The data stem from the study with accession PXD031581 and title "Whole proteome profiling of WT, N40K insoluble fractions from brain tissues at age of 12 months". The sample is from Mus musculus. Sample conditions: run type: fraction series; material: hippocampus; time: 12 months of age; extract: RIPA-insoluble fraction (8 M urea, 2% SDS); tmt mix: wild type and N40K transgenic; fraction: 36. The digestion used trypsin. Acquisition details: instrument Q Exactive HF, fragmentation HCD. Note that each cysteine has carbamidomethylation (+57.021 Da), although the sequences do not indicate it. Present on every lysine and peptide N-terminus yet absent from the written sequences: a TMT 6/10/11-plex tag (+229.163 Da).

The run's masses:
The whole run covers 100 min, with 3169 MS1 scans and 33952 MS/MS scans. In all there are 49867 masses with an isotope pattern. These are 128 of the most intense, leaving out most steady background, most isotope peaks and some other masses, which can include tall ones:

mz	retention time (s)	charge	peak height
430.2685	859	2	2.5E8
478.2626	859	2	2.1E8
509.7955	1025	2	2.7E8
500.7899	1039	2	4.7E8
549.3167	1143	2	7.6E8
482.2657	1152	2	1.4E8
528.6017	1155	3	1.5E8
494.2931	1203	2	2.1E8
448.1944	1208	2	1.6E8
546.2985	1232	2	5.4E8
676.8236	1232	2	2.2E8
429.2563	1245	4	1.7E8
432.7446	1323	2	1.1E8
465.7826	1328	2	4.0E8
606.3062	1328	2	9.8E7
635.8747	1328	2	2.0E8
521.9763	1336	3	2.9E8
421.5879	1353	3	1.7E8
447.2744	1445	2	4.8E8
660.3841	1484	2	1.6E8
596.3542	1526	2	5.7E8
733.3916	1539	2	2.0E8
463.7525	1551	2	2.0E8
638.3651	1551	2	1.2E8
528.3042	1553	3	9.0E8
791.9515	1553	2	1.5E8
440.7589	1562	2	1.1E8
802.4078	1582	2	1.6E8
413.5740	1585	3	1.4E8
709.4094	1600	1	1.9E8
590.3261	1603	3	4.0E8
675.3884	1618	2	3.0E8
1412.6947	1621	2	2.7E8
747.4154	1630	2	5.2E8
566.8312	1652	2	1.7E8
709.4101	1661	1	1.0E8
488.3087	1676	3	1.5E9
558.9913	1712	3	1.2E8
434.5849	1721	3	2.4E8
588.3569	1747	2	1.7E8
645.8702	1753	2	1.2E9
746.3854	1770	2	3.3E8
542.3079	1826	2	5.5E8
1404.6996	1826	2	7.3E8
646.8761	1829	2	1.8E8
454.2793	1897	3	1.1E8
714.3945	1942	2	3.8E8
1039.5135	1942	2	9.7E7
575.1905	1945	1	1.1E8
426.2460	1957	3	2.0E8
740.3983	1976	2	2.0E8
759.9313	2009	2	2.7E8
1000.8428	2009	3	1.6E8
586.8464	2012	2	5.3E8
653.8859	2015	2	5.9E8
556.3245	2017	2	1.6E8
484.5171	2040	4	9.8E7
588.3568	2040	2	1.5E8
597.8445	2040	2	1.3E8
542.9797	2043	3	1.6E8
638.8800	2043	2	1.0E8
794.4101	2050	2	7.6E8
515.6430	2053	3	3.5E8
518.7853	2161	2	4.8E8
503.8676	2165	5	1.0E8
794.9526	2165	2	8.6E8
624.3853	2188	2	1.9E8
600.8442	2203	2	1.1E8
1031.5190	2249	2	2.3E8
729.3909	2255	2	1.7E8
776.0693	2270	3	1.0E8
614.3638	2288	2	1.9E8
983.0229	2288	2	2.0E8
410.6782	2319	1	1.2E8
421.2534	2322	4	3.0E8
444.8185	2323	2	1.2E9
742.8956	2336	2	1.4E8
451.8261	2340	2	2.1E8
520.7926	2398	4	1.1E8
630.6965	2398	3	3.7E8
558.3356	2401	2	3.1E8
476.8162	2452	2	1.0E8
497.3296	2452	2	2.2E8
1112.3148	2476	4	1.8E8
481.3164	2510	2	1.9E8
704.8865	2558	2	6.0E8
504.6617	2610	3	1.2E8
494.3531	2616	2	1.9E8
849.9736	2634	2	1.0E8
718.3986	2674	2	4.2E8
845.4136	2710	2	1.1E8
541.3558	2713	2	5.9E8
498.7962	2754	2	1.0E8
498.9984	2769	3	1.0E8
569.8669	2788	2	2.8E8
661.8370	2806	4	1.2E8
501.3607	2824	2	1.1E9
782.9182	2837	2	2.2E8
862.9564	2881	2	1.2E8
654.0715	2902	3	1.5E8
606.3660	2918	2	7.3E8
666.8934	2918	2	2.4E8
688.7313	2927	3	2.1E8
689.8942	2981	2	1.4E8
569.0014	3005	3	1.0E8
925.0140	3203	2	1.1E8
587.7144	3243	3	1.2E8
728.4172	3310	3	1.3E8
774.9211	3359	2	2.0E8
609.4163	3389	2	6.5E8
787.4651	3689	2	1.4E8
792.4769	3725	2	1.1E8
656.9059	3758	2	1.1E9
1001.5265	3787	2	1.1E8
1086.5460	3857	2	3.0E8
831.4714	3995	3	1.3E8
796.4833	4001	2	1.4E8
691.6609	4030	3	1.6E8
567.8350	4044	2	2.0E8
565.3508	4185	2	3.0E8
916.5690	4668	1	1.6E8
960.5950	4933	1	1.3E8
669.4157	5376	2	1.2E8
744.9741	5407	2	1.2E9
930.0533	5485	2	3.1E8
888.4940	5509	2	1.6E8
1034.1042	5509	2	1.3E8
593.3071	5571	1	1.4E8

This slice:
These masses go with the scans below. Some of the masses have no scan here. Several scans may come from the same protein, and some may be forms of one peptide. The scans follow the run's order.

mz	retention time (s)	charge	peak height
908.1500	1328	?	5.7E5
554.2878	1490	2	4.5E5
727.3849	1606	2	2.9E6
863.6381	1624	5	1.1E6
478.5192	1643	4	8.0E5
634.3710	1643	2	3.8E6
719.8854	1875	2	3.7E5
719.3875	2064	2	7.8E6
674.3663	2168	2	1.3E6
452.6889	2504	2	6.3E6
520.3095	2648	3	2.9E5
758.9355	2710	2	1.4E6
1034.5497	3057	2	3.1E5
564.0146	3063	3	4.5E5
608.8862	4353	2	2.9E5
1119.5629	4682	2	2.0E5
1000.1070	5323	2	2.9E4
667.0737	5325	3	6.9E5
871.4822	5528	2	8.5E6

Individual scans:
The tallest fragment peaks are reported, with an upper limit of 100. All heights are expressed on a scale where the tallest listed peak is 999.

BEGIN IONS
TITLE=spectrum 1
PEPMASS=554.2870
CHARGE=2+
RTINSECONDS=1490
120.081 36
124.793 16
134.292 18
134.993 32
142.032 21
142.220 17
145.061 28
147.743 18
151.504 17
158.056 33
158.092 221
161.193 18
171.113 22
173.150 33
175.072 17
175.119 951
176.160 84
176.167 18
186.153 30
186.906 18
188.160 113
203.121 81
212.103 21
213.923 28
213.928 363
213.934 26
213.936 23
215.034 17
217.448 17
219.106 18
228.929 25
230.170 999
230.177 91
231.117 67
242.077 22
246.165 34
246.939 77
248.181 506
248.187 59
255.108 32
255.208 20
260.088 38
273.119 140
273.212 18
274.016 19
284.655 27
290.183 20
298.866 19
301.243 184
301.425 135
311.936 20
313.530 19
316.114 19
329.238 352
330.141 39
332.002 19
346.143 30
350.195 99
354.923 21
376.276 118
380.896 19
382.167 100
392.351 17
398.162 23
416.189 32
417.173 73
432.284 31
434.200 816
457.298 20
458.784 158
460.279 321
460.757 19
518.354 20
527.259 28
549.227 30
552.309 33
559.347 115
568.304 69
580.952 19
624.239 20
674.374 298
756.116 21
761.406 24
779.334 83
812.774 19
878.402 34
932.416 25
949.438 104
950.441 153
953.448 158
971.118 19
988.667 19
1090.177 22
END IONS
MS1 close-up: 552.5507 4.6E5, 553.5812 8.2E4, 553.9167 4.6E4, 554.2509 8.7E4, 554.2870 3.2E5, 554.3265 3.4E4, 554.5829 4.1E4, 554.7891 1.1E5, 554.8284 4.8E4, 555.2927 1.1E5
Labelled peaks:
175.119: y(1) +R
434.200: y(4) +SGD
549.227: y(5) +D
779.334: y(7) +MV
329.238: b(1) +V
460.279: b(2) +M
559.347: b(3) +V
674.374: b(4) +D
761.406: b(5) +S
158.092: y(1)-NH3
273.119: y(2)-NH3
330.141: y(3)-NH3
416.189: y(4)-H2O
417.173: y(4)-NH3
301.243: a(1)
432.284: a(2)
145.061: int SG
203.121: int MV-CO
231.117: int MV
242.077: int DSG-H2O
260.088: int DSG
346.143: int MVD
230.170: tag ion
Rank 1: VMVDSGDR, 0.99

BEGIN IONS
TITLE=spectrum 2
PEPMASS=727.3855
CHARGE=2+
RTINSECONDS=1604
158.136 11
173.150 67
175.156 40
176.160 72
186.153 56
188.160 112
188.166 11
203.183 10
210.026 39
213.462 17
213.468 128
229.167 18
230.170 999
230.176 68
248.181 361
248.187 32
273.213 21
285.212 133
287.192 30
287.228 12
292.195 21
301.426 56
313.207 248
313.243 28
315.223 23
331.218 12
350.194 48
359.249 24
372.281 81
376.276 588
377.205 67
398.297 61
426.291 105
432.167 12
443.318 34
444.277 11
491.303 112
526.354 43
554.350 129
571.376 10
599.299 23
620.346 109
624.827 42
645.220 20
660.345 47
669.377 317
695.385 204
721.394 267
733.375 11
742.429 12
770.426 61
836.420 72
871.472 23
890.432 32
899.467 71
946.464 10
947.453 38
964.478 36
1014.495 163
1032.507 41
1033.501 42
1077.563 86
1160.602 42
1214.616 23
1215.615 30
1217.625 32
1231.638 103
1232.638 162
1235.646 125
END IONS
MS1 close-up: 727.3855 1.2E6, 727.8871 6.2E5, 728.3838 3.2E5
Labelled peaks:
376.276: y(1) +K
491.303: y(2) +D
620.346: y(3) +E
721.394: y(4) +T
836.420: y(5) +D
964.478: y(6) +Q
1077.563: y(7) +L
377.205: b(1) +M(ox)
733.375: b(4) +LQD
359.249: y(1)-NH3
946.464: y(6)-H2O
947.453: y(6)-NH3
426.291: b(2)-CH4SO
554.350: b(3)-CH4SO
669.377: b(4)-CH4SO
770.426: b(5)-CH4SO
899.467: b(6)-CH4SO
1014.495: b(7)-CH4SO
695.385: prec-CH4SO++
230.170: tag ion
Rank 1: M(ox)LQDTEDK, 0.99

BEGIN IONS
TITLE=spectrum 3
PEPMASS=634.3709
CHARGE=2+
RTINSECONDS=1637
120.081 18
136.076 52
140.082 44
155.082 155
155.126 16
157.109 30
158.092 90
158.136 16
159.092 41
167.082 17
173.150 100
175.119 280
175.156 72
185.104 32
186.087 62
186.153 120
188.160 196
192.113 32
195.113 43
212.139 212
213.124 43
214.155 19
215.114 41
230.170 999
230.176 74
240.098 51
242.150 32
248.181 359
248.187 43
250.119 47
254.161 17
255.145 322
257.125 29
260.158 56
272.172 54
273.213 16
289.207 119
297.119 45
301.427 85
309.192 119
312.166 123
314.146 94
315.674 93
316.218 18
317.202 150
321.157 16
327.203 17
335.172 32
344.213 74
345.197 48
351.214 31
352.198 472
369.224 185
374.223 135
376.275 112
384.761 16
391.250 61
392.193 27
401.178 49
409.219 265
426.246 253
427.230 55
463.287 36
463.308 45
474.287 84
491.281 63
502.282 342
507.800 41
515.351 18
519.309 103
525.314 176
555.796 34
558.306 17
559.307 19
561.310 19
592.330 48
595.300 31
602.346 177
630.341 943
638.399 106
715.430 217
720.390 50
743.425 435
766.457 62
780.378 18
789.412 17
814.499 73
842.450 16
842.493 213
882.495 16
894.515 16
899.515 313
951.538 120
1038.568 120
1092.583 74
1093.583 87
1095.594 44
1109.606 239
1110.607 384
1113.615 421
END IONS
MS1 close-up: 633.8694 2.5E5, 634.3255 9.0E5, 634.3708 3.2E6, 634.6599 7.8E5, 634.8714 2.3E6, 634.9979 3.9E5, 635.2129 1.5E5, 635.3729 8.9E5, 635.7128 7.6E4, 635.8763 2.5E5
Labelled peaks:
175.119: y(1) +R
272.172: y(2) +P
369.224: y(3) +P
426.246: y(4) +G
525.314: y(5) +V
638.399: y(6) +I
766.457: y(7) +Q
894.515: y(8) +Q
951.538: y(9) +G
317.202: b(1) +S
374.223: b(2) +G
502.282: b(3) +Q
630.341: b(4) +Q
743.425: b(5) +I
842.493: b(6) +V
899.515: b(7) +G
157.109: y(1)-H2O
158.092: y(1)-NH3
254.161: y(2)-H2O
255.145: y(2)-NH3
351.214: y(3)-H2O
352.198: y(3)-NH3
409.219: y(4)-NH3
882.495: b(7)-NH3
289.207: a(1)
474.287: a(3)
602.346: a(4)
715.430: a(5)
814.499: a(6)
155.082: int GP
186.087: int GQ
195.113: int PP
214.155: int QI-CO
242.150: int QI
257.125: int QQ
314.146: int GQQ
427.230: int GQQI
230.170: tag ion
Rank 1: SGQQIVGPPR, 0.99

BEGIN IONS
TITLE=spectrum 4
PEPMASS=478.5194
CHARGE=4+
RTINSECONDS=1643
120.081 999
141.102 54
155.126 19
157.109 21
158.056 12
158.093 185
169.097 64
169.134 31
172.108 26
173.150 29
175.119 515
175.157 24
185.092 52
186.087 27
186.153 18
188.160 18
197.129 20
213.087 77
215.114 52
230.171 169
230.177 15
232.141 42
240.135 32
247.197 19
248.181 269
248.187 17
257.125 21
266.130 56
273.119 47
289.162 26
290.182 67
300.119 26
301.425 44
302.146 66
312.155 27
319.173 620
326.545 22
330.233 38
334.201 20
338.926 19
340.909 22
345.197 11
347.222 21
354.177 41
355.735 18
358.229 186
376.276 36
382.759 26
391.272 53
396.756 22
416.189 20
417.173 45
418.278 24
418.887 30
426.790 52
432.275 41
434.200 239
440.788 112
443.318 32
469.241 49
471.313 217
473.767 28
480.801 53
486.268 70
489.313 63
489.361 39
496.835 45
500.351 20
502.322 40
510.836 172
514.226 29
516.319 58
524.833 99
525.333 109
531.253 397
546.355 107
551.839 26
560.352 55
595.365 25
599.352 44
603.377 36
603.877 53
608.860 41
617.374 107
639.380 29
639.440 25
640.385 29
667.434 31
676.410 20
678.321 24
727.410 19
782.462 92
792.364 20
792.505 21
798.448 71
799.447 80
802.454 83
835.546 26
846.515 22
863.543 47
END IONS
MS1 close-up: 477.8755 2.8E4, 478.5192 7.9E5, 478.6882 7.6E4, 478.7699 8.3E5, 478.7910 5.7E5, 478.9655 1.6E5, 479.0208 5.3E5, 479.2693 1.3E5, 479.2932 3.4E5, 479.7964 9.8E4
Labelled peaks:
175.119: y(1) +R
232.141: y(2) +G
319.173: y(3) +S
434.200: y(4) +D
531.253: y(5) +P
266.130: y(5)++
678.321: y(6) +F
792.364: y(7) +N
355.735: b(4)++
440.788: b(6)++ +VA
489.313: b(7)++ +P
326.545: b(7)+++
524.833: b(8)++ +A
560.352: b(9)++ +A
617.374: b(10)++ +N
157.109: y(1)-H2O
158.093: y(1)-NH3
215.114: y(2)-NH3
302.146: y(3)-NH3
416.189: y(4)-H2O
417.173: y(4)-NH3
514.226: y(5)-NH3
257.125: y(5)-H2O++
347.222: b(4)-NH3++
792.505: b(5)-NH3
396.756: b(5)-NH3++
863.543: b(6)-NH3
432.275: b(6)-NH3++
480.801: b(7)-NH3++
516.319: b(8)-NH3++
551.839: b(9)-NH3++
608.860: b(10)-NH3++
141.102: int PA-CO
169.097: int PA
185.092: int PD-CO
186.087: int AN
213.087: int PD
240.135: int APA
300.119: int PDS
354.177: int PAAN
120.081: imm F
230.171: tag ion
525.333: b(8)++ isotope
Rank 1: RRPAVAPAANFPDSGR, 0.99

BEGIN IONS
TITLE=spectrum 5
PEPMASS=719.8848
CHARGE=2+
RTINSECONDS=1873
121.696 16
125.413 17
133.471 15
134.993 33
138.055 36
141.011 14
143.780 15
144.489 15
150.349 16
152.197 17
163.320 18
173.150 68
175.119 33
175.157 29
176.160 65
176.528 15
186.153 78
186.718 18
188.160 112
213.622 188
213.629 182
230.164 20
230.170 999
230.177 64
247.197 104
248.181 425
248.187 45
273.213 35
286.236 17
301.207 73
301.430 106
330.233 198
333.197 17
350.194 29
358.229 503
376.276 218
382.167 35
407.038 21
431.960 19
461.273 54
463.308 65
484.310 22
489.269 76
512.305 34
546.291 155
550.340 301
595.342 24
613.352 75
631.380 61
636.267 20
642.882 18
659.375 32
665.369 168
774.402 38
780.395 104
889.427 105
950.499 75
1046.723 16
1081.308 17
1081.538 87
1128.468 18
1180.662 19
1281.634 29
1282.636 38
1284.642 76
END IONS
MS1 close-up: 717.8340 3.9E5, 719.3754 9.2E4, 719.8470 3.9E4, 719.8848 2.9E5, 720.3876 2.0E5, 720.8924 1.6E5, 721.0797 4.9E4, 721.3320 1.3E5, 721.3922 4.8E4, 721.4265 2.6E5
Labelled peaks:
376.276: y(1) +K
463.308: y(2) +S
550.340: y(3) +S
665.369: y(4) +D
780.395: y(5) +D
950.499: y(7) +GI
1081.538: y(8) +M
358.229: b(1) +Q
489.269: b(2) +M
546.291: b(3) +G
659.375: b(4) +I
774.402: b(5) +D
889.427: b(6) +D
330.233: a(1)
461.273: a(2)
631.380: a(4)
230.170: tag ion
Rank 1: QMGIDDSSK, 0.99

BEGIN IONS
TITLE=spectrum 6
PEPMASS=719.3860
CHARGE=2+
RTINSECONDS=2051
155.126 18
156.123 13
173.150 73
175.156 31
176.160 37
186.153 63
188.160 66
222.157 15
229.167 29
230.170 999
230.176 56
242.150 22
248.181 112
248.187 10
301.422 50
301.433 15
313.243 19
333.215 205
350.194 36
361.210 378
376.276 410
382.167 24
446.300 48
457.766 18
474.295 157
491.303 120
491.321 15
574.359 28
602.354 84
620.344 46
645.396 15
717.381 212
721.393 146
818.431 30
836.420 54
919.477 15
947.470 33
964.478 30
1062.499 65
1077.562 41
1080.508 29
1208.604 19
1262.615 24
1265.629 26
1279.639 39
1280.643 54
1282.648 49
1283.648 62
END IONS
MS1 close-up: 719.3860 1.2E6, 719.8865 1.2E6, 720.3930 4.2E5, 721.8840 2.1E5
Relative to scan 2, this peptide measures about 16.00 Da lighter. Recurring here: scan 2's y(1), y(2), y(3), y(4), y(5), y(6) and y(7). Shifted by that mass: scan 2's b(1) to 361.210, b(4) to 717.381.
Labelled peaks:
376.276: y(1) +K
491.303: y(2) +D
620.344: y(3) +E
721.393: y(4) +T
836.420: y(5) +D
964.478: y(6) +Q
1077.562: y(7) +L
361.210: b(1) +M
474.295: b(2) +L
602.354: b(3) +Q
717.381: b(4) +D
818.431: b(5) +T
947.470: b(6) +E
1062.499: b(7) +D
333.215: a(1)
446.300: a(2)
574.359: a(3)
919.477: a(6)
242.150: int LQ
230.170: tag ion
Rank 1: MLQDTEDK, 0.99

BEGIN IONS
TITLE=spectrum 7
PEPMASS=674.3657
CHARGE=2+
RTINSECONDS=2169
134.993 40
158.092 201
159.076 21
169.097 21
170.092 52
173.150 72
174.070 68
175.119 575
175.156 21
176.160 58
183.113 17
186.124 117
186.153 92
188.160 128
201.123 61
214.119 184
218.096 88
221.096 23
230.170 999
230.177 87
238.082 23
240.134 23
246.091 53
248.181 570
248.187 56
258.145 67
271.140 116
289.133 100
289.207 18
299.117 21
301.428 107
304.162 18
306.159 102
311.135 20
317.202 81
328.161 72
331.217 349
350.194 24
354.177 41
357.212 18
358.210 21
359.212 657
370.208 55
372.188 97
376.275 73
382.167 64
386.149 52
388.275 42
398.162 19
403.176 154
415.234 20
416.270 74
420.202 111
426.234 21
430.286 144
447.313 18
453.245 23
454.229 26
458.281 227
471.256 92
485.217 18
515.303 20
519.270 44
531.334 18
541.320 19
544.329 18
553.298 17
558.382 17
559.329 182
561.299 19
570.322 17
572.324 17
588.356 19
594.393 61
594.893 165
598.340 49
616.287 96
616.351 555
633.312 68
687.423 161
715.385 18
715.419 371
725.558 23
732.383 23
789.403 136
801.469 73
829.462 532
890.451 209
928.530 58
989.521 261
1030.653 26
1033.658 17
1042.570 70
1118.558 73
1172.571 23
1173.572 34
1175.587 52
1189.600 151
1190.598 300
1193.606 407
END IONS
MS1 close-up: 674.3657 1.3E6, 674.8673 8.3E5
Labelled peaks:
175.119: y(1) +R
306.159: y(2) +M
420.202: y(3) +N
519.270: y(4) +V
633.312: y(5) +N
732.383: y(6) +V
789.403: y(7) +G
890.451: y(8) +T
989.521: y(9) +V
359.212: b(1) +E
458.281: b(2) +V
559.329: b(3) +T
616.351: b(4) +G
715.419: b(5) +V
829.462: b(6) +N
928.530: b(7) +V
1042.570: b(8) +N
158.092: y(1)-NH3
289.133: y(2)-NH3
403.176: y(3)-NH3
616.287: y(5)-NH3
541.320: b(3)-H2O
598.340: b(4)-H2O
331.217: a(1)
430.286: a(2)
531.334: a(3)
588.356: a(4)
687.423: a(5)
801.469: a(6)
159.076: int TG
183.113: int VT-H2O
186.124: int VN-CO
201.123: int VT
214.119: int VN
218.096: int NM-CO
240.134: int VTG-H2O
246.091: int NM
258.145: int VTG
271.140: int GVN
328.161: int NVN
357.212: int VTGV
370.208: int GVNV
372.188: int TGVN
230.170: tag ion
Rank 1: EVTGVNVNMR, 0.99

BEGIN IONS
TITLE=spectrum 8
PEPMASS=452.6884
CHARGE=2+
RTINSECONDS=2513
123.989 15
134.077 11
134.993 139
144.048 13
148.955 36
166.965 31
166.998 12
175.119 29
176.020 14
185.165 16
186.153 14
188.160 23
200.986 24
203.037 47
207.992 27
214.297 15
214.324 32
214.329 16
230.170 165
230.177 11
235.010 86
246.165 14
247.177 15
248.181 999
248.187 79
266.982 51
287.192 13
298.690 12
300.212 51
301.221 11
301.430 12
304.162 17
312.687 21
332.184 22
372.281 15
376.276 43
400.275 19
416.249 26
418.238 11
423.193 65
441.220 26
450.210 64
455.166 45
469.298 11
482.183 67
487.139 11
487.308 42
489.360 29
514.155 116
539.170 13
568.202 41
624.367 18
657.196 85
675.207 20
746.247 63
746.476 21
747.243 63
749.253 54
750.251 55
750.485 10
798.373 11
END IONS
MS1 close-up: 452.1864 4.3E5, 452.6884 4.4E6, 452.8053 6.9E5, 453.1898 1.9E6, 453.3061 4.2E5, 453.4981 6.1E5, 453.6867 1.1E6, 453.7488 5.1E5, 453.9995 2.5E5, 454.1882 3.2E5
Labelled peaks: none
Rank 1: unassigned

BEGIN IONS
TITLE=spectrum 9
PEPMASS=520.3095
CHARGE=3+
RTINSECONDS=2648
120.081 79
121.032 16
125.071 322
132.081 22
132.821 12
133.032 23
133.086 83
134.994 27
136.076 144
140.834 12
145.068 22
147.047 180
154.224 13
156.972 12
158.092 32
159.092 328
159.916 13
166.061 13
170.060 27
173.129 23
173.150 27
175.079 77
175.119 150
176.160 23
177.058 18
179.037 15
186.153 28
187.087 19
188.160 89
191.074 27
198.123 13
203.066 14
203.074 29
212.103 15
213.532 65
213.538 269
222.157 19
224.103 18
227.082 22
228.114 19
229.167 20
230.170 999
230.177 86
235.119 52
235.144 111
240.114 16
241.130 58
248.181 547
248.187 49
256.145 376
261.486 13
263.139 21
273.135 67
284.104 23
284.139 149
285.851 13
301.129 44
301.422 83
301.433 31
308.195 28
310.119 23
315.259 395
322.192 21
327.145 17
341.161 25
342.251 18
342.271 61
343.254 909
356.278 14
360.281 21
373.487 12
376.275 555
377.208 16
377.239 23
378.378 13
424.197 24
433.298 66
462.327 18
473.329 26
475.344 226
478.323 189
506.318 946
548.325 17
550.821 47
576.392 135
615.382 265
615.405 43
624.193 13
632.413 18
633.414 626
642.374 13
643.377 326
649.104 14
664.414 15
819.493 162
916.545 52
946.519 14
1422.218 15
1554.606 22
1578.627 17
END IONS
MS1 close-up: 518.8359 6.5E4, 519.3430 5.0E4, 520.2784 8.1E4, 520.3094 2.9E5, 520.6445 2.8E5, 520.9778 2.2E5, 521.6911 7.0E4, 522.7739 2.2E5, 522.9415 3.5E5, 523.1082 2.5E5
Labelled peaks:
376.275: y(1) +K
475.344: y(2) +V
576.392: y(3) +T
633.414: y(4) +G
819.493: y(5) +W
916.545: y(6) +P
343.254: b(1) +I
506.318: b(2) +Y
643.377: b(3) +H
322.192: b(3)++
615.405: y(4)-H2O
315.259: a(1)
478.323: a(2)
615.382: a(3)
235.119: int HP
256.145: int PW-CO
273.135: int YH-CO
284.139: int PW
301.129: int YH
341.161: int PWG
136.076: imm Y
159.092: imm W
230.170: tag ion
Rank 1: IYHPWGTVK, 0.99

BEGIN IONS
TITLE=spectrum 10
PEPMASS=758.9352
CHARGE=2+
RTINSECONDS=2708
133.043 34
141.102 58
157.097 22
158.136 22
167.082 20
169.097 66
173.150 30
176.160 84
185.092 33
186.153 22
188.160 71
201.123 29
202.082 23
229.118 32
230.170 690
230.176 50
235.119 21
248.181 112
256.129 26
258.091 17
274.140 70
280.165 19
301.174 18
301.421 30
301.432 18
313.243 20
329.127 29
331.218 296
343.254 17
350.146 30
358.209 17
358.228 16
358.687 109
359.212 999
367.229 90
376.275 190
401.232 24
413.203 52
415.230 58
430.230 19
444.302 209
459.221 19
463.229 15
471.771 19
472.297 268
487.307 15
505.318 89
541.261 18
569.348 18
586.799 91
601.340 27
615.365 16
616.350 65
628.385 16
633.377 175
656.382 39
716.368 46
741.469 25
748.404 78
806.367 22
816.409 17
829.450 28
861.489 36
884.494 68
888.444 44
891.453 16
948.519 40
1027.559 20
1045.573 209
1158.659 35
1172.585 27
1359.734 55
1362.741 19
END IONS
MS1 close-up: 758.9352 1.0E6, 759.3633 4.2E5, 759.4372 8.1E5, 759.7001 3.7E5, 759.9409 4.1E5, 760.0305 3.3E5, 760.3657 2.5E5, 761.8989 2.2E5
Labelled peaks:
376.275: y(1) +K
505.318: y(2) +E
633.377: y(3) +Q
748.404: y(4) +D
861.489: y(5) +L
948.519: y(6) +S
1045.573: y(7) +P
1158.659: y(8) +I
359.212: b(1) +E
472.297: b(2) +I
569.348: b(3) +P
656.382: b(4) +S
884.494: b(6) +LD
487.307: y(2)-H2O
615.365: y(3)-H2O
616.350: y(3)-NH3
1027.559: y(7)-H2O
331.218: a(1)
444.302: a(2)
628.385: a(4)
157.097: int PS-CO
167.082: int PS-H2O
185.092: int PS
201.123: int SL
229.118: int LD
413.203: int PSLD
541.261: int PSLDQ
230.170: tag ion
Rank 1: EIPSLDQEK, 0.99

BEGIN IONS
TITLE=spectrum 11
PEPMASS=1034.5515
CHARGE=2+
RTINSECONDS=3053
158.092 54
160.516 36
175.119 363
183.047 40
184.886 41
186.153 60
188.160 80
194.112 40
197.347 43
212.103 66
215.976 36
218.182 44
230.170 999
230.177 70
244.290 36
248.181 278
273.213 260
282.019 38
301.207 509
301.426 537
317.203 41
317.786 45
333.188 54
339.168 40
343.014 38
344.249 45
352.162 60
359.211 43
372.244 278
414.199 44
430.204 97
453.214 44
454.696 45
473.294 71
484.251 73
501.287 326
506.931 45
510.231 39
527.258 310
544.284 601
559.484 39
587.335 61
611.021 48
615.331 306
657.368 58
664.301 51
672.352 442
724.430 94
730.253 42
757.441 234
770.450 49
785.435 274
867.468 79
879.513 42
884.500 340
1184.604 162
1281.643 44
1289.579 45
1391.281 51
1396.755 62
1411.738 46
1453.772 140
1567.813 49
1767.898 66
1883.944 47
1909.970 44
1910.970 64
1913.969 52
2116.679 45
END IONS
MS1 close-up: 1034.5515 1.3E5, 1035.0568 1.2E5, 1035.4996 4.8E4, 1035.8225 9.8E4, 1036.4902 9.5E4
Labelled peaks:
175.119: y(1) +R
333.188: y(3) +GT
544.284: y(5) +PN
657.368: y(6) +I
770.450: y(7) +L
1396.755: y(13)
1453.772: y(14) +G
1567.813: y(15) +N
1767.898: y(17) +AE
301.207: b(1) +A
372.244: b(2) +A
501.287: b(3) +E
615.331: b(4) +N
672.352: b(5) +G
785.435: b(6) +L
884.500: b(7) +V
1184.604: b(10) +NGE
1411.738: b(12) +NL
158.092: y(1)-NH3
430.204: y(4)-NH3
527.258: y(5)-NH3
273.213: a(1)
344.249: a(2)
473.294: a(3)
587.335: a(4)
757.441: a(6)
212.103: int PN
414.199: int ENGL
230.170: tag ion
Rank 1: AAENGLVNGENLIPNGTR, 0.99

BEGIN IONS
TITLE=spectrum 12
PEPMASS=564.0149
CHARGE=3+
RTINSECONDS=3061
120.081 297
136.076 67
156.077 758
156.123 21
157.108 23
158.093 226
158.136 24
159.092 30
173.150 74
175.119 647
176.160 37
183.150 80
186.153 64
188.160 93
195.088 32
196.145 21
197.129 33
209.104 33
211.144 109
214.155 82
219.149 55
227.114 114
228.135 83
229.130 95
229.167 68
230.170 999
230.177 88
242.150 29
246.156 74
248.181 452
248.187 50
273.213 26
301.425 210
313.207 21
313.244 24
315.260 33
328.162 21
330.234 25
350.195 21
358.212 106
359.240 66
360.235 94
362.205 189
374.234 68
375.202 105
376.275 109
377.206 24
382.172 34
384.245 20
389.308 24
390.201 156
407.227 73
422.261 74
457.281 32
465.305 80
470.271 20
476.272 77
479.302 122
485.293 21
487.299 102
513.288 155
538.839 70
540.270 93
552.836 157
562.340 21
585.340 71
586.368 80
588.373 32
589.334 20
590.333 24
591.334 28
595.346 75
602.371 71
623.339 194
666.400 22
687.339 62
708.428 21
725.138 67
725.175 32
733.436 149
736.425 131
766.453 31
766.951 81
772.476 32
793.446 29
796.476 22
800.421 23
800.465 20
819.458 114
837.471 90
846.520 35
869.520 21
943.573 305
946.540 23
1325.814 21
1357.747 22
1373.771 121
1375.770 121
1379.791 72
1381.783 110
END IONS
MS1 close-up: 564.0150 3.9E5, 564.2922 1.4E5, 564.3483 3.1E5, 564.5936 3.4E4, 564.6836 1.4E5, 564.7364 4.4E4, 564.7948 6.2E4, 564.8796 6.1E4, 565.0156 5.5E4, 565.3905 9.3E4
Labelled peaks:
175.119: y(1) +R
246.156: y(2) +A
359.240: y(3) +I
487.299: y(4) +Q
586.368: y(5) +V
733.436: y(6) +F
846.520: y(7) +I
943.573: y(8) +P
390.201: b(1) +C
374.234: b(2)++ +K
479.302: b(4)++ +PI
552.836: b(5)++ +F
602.371: b(6)++ +V
666.400: b(7)++ +Q
157.108: y(1)-H2O
158.093: y(1)-NH3
229.130: y(2)-NH3
470.271: y(4)-NH3
362.205: a(1)
358.212: int PIF
375.202: int FVQ
457.281: int PIFV
585.340: int PIFVQ
120.081: imm F
230.170: tag ion
Rank 1: CKPIFVQIAR, 0.99

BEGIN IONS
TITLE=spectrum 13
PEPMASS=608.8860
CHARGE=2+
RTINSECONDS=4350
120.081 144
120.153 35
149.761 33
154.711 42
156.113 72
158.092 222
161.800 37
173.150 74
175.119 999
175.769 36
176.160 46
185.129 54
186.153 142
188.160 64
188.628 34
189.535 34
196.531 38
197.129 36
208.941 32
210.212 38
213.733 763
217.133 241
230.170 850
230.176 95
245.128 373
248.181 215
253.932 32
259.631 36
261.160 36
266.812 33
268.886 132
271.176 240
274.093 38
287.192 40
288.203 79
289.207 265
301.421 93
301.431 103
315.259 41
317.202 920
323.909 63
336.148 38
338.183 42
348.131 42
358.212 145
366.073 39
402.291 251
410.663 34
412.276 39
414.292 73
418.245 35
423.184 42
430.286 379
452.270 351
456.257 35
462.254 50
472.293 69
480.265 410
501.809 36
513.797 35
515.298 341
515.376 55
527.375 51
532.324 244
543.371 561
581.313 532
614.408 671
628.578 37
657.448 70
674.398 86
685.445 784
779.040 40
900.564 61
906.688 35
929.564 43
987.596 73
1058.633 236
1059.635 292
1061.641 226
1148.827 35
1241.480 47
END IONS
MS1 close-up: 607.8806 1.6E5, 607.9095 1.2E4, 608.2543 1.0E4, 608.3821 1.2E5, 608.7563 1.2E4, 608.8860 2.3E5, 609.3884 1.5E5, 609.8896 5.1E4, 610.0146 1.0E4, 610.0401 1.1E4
Labelled peaks:
175.119: y(1) +R
288.203: y(2) +L
532.324: y(4) +PF
674.398: y(6) +AA
900.564: y(8) +II
317.202: b(1) +S
430.286: b(2) +I
543.371: b(3) +I
614.408: b(4) +A
685.445: b(5) +A
929.564: b(7) +PF
158.092: y(1)-NH3
271.176: y(2)-NH3
418.245: y(3)-NH3
515.298: y(4)-NH3
412.276: b(2)-H2O
289.207: a(1)
402.291: a(2)
515.376: a(3)
657.448: a(5)
185.129: int IA
217.133: int PF-CO
245.128: int PF
261.160: int FL
358.212: int PFL
120.081: imm F
230.170: tag ion
Rank 1: SIIAAPFLR, 0.99

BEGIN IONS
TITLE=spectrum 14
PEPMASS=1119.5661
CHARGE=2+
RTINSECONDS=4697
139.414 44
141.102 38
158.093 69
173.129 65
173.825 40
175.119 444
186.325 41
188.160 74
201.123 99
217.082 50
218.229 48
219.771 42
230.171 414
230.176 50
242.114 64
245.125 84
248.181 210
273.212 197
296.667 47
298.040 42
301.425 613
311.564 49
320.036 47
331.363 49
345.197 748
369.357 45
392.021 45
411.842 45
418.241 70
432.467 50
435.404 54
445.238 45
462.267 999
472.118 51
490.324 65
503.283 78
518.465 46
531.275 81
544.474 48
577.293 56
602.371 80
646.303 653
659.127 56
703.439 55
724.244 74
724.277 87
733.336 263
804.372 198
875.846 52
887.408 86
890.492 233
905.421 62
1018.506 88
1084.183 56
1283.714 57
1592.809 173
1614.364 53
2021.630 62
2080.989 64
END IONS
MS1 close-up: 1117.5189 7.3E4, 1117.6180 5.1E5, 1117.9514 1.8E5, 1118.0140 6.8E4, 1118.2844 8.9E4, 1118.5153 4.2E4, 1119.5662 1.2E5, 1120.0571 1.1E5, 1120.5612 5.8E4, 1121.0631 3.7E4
Labelled peaks:
175.119: y(1) +R
462.267: y(4) +TVS
577.293: y(5) +D
890.492: y(8) +SLL
1592.809: y(15)
345.197: b(1) +D
531.275: b(2) +W
646.303: b(3) +D
733.336: b(4) +S
804.372: b(5) +A
905.421: b(6) +T
1018.506: b(7) +L
158.093: y(1)-NH3
245.125: y(2)-NH3
445.238: y(4)-NH3
887.408: b(6)-H2O
503.283: a(2)
173.129: int LS-CO
201.123: int LS
217.082: int ES
230.171: tag ion
Rank 1: DWDSATLSNESLLDTVSR, 0.90

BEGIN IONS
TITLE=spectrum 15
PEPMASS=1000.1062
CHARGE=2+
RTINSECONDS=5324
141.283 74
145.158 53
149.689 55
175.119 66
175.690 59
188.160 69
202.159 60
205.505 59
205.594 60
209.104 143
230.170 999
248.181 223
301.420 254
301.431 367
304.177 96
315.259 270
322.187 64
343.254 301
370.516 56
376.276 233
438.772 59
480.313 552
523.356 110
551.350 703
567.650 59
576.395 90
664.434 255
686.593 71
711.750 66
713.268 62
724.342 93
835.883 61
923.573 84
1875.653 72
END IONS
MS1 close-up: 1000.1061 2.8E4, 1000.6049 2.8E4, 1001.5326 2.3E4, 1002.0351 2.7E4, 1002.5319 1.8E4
Labelled peaks:
376.276: y(1) +K
576.395: y(3) +SL
923.573: y(6) +SIF
343.254: b(1) +I
480.313: b(2) +H
551.350: b(3) +A
664.434: b(4) +L
315.259: a(1)
523.356: a(3)
209.104: int HA
322.187: int HAL
230.170: tag ion
Rank 1: IHALPESVSIFSLK, 0.99

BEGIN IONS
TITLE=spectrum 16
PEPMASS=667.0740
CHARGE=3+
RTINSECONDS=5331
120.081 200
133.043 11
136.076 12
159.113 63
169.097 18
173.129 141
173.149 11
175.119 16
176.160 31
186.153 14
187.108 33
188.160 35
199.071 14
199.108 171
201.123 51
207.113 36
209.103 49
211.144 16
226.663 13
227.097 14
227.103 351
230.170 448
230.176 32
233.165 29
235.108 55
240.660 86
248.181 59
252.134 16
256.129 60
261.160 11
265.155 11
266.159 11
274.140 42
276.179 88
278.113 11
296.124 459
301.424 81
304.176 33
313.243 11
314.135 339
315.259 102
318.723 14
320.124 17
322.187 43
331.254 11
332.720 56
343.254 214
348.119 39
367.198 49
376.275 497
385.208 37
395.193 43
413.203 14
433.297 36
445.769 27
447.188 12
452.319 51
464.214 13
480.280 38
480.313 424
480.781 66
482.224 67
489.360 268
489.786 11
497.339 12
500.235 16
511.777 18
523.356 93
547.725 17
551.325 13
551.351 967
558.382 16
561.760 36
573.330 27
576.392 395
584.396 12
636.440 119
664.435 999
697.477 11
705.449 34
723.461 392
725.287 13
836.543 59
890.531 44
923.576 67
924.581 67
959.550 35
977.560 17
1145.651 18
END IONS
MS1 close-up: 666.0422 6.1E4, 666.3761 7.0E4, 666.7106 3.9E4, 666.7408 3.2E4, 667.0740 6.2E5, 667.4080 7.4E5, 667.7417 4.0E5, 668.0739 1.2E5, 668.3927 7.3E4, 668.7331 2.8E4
Same neutral mass as scan 15, in a different charge state and at about the same time. The peaks in common include scan 15's b(1), b(2), b(3), b(4), y(1), y(3) and y(6).
Labelled peaks:
376.275: y(1) +K
489.360: y(2) +L
576.392: y(3) +S
723.461: y(4) +F
836.543: y(5) +I
923.576: y(6) +S
343.254: b(1) +I
480.313: b(2) +H
240.660: b(2)++
551.351: b(3) +A
276.179: b(3)++
664.435: b(4) +L
332.720: b(4)++
890.531: b(6) +PE
445.769: b(6)++
977.560: b(7) +S
558.382: y(3)-H2O
705.449: y(4)-H2O
959.550: b(7)-H2O
480.280: b(7)-H2O++
1145.651: b(9)-H2O
573.330: b(9)-H2O++
315.259: a(1)
452.319: a(2)
523.356: a(3)
636.440: a(4)
159.113: int SV-CO
169.097: int SV-H2O
173.129: int SI-CO
187.108: int SV
199.108: int PE-CO
201.123: int SI
207.113: int FS-CO
209.103: int HA
211.144: int LP
227.103: int PE
233.165: int IF-CO
235.108: int FS
256.129: int SVS-H2O
261.160: int IF
274.140: int SVS
296.124: int PES-H2O
314.135: int PES
322.187: int HAL
413.203: int PESV
500.235: int PESVS
120.081: imm F
230.170: tag ion
924.581: y(6) isotope
Rank 1: IHALPESVSIFSLK, 0.99

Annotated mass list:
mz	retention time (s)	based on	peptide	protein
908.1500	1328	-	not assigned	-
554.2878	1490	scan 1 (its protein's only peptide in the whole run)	VMVDSGDR	Ralgapb (rests on one peptide)
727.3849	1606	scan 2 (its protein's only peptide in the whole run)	M(ox)LQDTEDK	Wasf1 (or a close relative) (rests on one peptide)
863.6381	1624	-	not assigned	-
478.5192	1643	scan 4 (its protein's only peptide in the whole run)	RRPAVAPAANFPDSGR	Tpgs1 (rests on one peptide)
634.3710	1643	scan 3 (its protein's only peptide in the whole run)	SGQQIVGPPR	Nsfl1c (rests on one peptide)
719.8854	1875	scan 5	QMGIDDSSK	Adcy6
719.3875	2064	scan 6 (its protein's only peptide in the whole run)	MLQDTEDK	Wasf1 (or a close relative) (rests on one peptide)
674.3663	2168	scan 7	EVTGVNVNMR	Adcy6 (or a close relative)
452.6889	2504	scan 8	not assigned	-
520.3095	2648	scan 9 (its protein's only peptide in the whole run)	IYHPWGTVK	Trim36 (rests on one peptide)
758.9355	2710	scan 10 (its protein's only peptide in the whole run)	EIPSLDQEK	Ltbp1 (rests on one peptide)
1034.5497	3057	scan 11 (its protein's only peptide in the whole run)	AAENGLVNGENLIPNGTR	Setd3 (rests on one peptide)
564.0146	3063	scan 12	CKPIFVQIAR	Herc1
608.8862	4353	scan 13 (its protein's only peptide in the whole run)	SIIAAPFLR	Pdcd11 (rests on one peptide)
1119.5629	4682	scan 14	DWDSATLSNESLLDTVSR	Herc1
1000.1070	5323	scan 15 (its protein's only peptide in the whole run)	IHALPESVSIFSLK	Cdk17 (rests on one peptide)
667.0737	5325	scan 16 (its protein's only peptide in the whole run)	IHALPESVSIFSLK	Cdk17 (rests on one peptide)
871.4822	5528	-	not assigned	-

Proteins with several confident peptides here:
- Scans 5 and 7: 2 peptides of Adenylate cyclase type 6 (Adcy6, Q01341). These scans cover residues 461-470 and 598-606 of its 1165 residues. 1 of the peptides could also come from a close relative.
- Scans 12 and 14: 2 peptides of HECT-type E3 ubiquitin transferase (Herc1, E9PZP8). These scans cover residues 1248-1265 and 4484-4493 of its 4859 residues.